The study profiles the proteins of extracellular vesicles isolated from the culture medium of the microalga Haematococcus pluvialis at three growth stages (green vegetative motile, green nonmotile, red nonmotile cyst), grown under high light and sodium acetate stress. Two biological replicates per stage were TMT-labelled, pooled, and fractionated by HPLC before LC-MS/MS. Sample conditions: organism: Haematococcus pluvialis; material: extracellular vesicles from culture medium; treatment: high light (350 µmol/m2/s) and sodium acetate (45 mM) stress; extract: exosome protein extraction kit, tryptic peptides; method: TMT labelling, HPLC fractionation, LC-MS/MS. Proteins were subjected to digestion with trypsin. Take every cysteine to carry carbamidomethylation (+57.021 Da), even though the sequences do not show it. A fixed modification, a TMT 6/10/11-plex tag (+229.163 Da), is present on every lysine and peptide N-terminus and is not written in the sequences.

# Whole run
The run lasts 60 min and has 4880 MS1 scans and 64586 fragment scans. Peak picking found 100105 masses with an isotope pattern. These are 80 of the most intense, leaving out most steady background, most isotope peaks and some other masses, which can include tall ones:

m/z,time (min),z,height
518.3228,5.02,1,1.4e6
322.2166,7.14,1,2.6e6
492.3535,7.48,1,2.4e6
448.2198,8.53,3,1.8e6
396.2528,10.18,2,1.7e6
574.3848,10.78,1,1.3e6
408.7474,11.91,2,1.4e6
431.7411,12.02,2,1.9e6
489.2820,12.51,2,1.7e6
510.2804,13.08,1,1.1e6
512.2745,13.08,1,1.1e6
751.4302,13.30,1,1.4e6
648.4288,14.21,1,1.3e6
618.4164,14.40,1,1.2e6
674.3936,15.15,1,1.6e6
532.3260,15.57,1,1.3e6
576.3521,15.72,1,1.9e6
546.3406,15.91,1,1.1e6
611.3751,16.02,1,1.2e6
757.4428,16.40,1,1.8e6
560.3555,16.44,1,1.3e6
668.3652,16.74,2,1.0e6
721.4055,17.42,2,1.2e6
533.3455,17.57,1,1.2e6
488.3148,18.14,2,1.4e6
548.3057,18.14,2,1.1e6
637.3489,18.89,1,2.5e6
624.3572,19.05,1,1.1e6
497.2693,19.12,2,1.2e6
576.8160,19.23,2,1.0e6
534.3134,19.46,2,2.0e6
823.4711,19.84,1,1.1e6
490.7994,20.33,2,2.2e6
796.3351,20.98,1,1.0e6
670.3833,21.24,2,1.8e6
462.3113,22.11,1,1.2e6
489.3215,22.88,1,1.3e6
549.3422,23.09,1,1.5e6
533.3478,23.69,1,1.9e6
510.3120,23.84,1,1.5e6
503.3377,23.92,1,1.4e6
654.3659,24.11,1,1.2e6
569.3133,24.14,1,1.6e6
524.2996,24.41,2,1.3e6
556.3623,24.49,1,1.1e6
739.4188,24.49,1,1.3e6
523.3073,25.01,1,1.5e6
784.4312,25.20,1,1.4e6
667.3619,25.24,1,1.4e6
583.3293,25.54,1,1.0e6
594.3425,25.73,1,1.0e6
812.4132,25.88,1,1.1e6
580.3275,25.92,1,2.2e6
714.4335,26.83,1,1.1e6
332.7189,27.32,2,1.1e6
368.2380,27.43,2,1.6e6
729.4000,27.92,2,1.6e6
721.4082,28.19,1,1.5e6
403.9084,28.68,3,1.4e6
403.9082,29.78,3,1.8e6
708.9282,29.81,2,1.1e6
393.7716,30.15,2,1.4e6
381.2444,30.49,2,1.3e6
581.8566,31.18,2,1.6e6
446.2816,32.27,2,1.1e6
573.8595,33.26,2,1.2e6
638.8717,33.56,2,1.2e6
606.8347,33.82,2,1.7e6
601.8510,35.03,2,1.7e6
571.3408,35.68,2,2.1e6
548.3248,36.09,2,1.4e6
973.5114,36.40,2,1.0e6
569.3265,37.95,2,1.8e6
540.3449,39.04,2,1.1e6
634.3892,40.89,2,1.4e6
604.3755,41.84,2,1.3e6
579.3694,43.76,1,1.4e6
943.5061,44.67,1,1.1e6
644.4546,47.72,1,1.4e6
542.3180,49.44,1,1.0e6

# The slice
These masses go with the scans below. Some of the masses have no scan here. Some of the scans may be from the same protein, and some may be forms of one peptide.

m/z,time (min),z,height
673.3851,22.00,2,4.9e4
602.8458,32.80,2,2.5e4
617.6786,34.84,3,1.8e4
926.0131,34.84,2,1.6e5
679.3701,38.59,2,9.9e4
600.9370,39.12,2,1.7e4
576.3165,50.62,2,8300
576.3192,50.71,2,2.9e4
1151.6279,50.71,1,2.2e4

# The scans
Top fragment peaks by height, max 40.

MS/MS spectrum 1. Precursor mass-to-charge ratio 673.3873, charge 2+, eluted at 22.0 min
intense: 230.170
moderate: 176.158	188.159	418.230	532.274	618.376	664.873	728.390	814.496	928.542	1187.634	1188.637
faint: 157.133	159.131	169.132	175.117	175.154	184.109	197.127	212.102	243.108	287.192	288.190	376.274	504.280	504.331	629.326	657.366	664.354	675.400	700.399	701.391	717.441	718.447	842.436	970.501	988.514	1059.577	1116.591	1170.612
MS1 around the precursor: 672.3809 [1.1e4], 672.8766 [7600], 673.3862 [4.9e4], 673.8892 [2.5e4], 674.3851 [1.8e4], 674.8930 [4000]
Hits:
  GMNPVNQK, secure, 99%
Source protein: phosphopyruvate hydratase (HaLaN_24834, A0A699ZXB8, Haematococcus lacustris)
Fragment annotation:
169.132: int. PV-CO
184.109: int. NP-CO
197.127: int. PV
212.102: int. NP
230.170: cleaved tag
243.108: int. NQ
287.192: b1
376.274: y1
418.230: b2
504.280: a3
504.331: y2
532.274: b3
618.376: y3
629.326: b4
664.873: precursor-NH3++
700.399: a5
717.441: y4
728.390: b5
814.496: y5
842.436: b6
928.542: y6
970.501: b7
1059.577: y7

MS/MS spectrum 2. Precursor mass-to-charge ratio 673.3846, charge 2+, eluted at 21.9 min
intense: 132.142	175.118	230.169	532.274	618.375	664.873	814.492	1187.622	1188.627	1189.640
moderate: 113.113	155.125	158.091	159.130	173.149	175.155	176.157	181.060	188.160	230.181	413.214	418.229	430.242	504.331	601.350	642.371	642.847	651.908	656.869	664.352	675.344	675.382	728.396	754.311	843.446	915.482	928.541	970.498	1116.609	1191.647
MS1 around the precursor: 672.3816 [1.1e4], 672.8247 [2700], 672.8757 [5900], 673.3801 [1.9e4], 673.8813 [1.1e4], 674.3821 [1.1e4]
The same precursor as scan 1 and at about the same time. The peaks in common include scan 1's b2, b3, b5, b7, y2, y3, y5 and y6.
Hits:
  GMNPVNQK, secure, 98%
Source protein: phosphopyruvate hydratase (HaLaN_24834, A0A699ZXB8, Haematococcus lacustris)
Fragment annotation:
230.169: cleaved tag
418.229: b2
504.331: y2
532.274: b3
601.350: y3-NH3
618.375: y3
664.873: precursor-NH3++
728.396: b5
814.492: y5
928.541: y6
970.498: b7

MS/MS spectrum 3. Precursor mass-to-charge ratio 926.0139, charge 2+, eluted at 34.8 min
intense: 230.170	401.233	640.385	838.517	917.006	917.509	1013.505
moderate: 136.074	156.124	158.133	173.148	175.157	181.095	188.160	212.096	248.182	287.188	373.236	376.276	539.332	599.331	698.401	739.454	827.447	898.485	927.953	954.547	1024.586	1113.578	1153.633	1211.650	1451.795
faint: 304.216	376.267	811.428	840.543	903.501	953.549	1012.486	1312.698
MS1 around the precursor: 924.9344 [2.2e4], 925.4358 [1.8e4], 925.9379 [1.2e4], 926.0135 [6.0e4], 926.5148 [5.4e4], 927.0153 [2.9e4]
Hits:
  GNPTVEADVVTYK, secure, 99%
Source protein: phosphopyruvate hydratase (HaLaN_24834, A0A699ZXB8, Haematococcus lacustris)
Fragment annotation:
136.074: imm. Y
230.170: cleaved tag
287.188: b1
373.236: a2
376.276: y1
401.233: b2
539.332: y2
599.331: b4
640.385: y3
698.401: b5
739.454: y4
827.447: b6
838.517: y5
898.485: b7
917.006: precursor-H2O++
917.509: precursor-NH3++
953.549: y6
1013.505: b8
1024.586: y7
1153.633: y8
1211.650: b10
1312.698: b11

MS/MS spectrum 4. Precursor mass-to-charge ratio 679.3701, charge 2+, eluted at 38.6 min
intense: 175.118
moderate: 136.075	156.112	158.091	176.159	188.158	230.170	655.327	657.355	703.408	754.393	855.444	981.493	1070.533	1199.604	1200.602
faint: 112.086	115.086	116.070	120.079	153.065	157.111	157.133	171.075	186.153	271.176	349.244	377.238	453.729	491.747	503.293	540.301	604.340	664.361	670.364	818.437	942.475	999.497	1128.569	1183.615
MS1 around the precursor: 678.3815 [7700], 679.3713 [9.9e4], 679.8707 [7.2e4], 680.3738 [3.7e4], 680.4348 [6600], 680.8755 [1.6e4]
Hits:
  FYDVTSGAIR, secure, 99%
Source protein: Mitochondrial half-size ABC transporter, membrane protein (HaLaN_11827, A0A699Z8Y4, Haematococcus lacustris)
Fragment annotation:
112.086: imm. R-NH3
120.079: imm. F
136.075: imm. Y
158.091: y1-NH3
175.118: y1
230.170: cleaved tag
271.176: y2-NH3
349.244: a1
377.238: b1
503.293: y5
540.301: b2
604.340: y6
655.327: b3
670.364: precursor-H2O++
703.408: y7
754.393: b4
818.437: y8
855.444: b5
942.475: b6
981.493: y9
999.497: b7
1070.533: b8
1183.615: b9

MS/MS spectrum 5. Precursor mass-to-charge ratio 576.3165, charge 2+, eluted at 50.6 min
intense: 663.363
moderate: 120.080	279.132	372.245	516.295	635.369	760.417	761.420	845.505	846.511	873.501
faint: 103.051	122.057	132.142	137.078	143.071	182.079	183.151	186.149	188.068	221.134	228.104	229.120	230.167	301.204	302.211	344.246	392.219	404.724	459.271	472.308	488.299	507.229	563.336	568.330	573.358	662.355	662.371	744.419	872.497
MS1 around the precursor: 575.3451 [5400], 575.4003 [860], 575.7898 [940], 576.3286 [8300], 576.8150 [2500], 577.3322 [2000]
Hits:
  AASGFPLPY, secure, 99%
Source protein: Mitochondrial half-size ABC transporter, membrane protein (HaLaN_11827, A0A699Z8Y4, Haematococcus lacustris)
Fragment annotation:
120.080: imm. F
182.079: y1
230.167: cleaved tag
279.132: y2
301.204: b1
344.246: a2
372.245: b2
392.219: y3
459.271: b3
488.299: a4
516.295: b4
635.369: a5
663.363: b5
760.417: b6
845.505: a7
846.511: a7 M+1
873.501: b7

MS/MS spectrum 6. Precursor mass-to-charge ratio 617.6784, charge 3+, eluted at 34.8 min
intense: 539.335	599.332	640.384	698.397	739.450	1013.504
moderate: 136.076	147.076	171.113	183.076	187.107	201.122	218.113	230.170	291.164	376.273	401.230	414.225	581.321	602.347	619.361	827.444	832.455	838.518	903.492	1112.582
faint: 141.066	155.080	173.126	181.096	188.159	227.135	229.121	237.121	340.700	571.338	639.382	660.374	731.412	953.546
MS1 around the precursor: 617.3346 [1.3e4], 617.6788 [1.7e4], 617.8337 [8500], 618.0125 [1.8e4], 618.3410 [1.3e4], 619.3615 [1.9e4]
Same neutral mass as scan 3, in a different charge state and at about the same time. Recurring here: scan 3's b6, b8, y1, y2, y3, y4, y5 and y6.
Hits:
  GNPTVEADVVTYK, secure, 99%
Source protein: phosphopyruvate hydratase (HaLaN_24834, A0A699ZXB8, Haematococcus lacustris)
Fragment annotation:
136.076: imm. Y
173.126: int. TV-CO
201.122: int. TV
230.170: cleaved tag
376.273: y1
401.230: b2
539.335: y2
571.338: a4
581.321: b4-H2O
599.332: b4
640.384: y3
698.397: b5
739.450: y4
827.444: b6
838.518: y5
953.546: y6
1013.504: b8
1112.582: b9

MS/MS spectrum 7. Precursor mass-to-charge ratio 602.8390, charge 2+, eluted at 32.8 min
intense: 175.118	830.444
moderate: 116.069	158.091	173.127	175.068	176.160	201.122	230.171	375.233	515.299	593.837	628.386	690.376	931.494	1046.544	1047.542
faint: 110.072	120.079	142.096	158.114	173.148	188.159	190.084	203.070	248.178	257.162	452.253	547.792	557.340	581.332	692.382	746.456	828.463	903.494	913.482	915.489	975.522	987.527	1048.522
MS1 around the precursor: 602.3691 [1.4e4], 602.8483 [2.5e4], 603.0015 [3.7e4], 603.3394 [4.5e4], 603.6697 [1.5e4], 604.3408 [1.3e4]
Hits:
  GLDLSDTVR, secure, 98%
Source protein: Protein kinase domain-containing protein (HaLaN_09578, A0A699Z3P1, Haematococcus lacustris)
Fragment annotation:
158.091: y1-NH3
173.127: int. LS-CO
175.118: y1
201.122: int. LS
230.171: cleaved tag
257.162: y2-NH3
375.233: y3
515.299: b3
593.837: precursor-H2O++
628.386: b4
690.376: y6
830.444: b6
903.494: a7
913.482: b7-H2O
931.494: b7

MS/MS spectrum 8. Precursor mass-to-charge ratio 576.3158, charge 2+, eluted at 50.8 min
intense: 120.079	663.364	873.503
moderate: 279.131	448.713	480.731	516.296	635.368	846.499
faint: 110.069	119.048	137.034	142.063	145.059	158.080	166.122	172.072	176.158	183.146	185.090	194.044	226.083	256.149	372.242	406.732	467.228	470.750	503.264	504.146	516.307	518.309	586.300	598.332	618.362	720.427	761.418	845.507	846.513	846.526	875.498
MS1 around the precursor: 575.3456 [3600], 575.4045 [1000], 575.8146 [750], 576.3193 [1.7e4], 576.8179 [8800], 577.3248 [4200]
The same precursor as scan 5 and at about the same time. Recurring here: scan 5's b2, b4, b5, b7 and y2.
Hits:
  AASGFPLPY, probable, 90%
Source protein: Mitochondrial half-size ABC transporter, membrane protein (HaLaN_11827, A0A699Z8Y4, Haematococcus lacustris)
Fragment annotation:
120.079: imm. F
145.059: int. SG
279.131: y2
372.242: b2
516.296: b4
635.368: a5
663.364: b5
845.507: a7
846.513: a7 M+1
873.503: b7

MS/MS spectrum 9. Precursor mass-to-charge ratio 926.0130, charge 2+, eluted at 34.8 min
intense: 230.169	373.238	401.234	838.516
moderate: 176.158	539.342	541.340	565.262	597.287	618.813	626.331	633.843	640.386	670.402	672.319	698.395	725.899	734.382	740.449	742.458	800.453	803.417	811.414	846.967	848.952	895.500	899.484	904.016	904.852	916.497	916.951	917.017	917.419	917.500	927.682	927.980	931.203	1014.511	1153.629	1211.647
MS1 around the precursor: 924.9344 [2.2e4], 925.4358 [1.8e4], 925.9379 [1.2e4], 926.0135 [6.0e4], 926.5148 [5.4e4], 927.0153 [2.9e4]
The same precursor as scan 3 and at about the same time. Recurring here: scan 3's b2, b5, b10, y2, y3, y5 and y8.
Hits:
  GNPTVEADVVTYK, probable, 90%
Source protein: phosphopyruvate hydratase (HaLaN_24834, A0A699ZXB8, Haematococcus lacustris)
Fragment annotation:
230.169: cleaved tag
373.238: a2
401.234: b2
539.342: y2
640.386: y3
698.395: b5
725.899: y11++
838.516: y5
917.017: precursor-H2O++
917.500: precursor-NH3++
1153.629: y8
1211.647: b10

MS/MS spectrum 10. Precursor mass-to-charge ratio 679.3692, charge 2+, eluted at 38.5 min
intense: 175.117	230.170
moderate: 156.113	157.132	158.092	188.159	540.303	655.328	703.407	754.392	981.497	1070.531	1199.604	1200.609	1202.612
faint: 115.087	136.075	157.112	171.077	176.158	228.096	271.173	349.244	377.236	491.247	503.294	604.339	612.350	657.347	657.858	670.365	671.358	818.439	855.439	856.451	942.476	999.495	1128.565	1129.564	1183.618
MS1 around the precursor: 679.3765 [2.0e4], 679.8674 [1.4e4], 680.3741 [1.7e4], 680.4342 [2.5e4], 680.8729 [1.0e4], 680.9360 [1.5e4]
Same precursor as scan 4 and at about the same time. Shared peaks include scan 4's b8, b9, y1, y5, y6, y7, y8 and y9.
Hits:
  FYDVTSGAIR, secure, 99%
Source protein: Mitochondrial half-size ABC transporter, membrane protein (HaLaN_11827, A0A699Z8Y4, Haematococcus lacustris)
Fragment annotation:
136.075: imm. Y
158.092: y1-NH3
175.117: y1
230.170: cleaved tag
271.173: y2-NH3
349.244: a1
377.236: b1
491.247: y9++
503.294: y5
540.303: b2
604.339: y6
655.328: b3
670.365: precursor-H2O++
703.407: y7
754.392: b4
818.439: y8
855.439: b5
942.476: b6
981.497: y9
999.495: b7
1070.531: b8
1183.618: b9

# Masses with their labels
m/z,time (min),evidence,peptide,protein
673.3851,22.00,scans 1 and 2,GMNPVNQK,phosphopyruvate hydratase (A0A699ZXB8)
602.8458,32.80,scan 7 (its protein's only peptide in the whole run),GLDLSDTVR,Protein kinase domain-containing protein (A0A699Z3P1) (rests on one peptide)
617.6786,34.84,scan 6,GNPTVEADVVTYK,phosphopyruvate hydratase (A0A699ZXB8)
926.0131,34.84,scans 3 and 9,GNPTVEADVVTYK,phosphopyruvate hydratase (A0A699ZXB8)
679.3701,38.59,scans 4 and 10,FYDVTSGAIR,"Mitochondrial half-size ABC transporter, membrane protein (A0A699Z8Y4)"
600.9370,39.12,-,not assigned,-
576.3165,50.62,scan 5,AASGFPLPY,"Mitochondrial half-size ABC transporter, membrane protein (A0A699Z8Y4)"
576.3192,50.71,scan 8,AASGFPLPY,"Mitochondrial half-size ABC transporter, membrane protein (A0A699Z8Y4)"
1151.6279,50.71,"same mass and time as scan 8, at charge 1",AASGFPLPY,"Mitochondrial half-size ABC transporter, membrane protein (A0A699Z8Y4)"

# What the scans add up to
- Scans 1, 2, 3, 6 and 9: 2 peptides of phosphopyruvate hydratase (HaLaN_24834, A0A699ZXB8, Haematococcus lacustris). These scans cover residues 61-73 and 124-131 of its 217 residues.
- Scans 4, 5, 8 and 10: 2 peptides of Mitochondrial half-size ABC transporter, membrane protein (HaLaN_11827, A0A699Z8Y4, Haematococcus lacustris). These scans cover residues 160-168 and 636-645 of its 913 residues.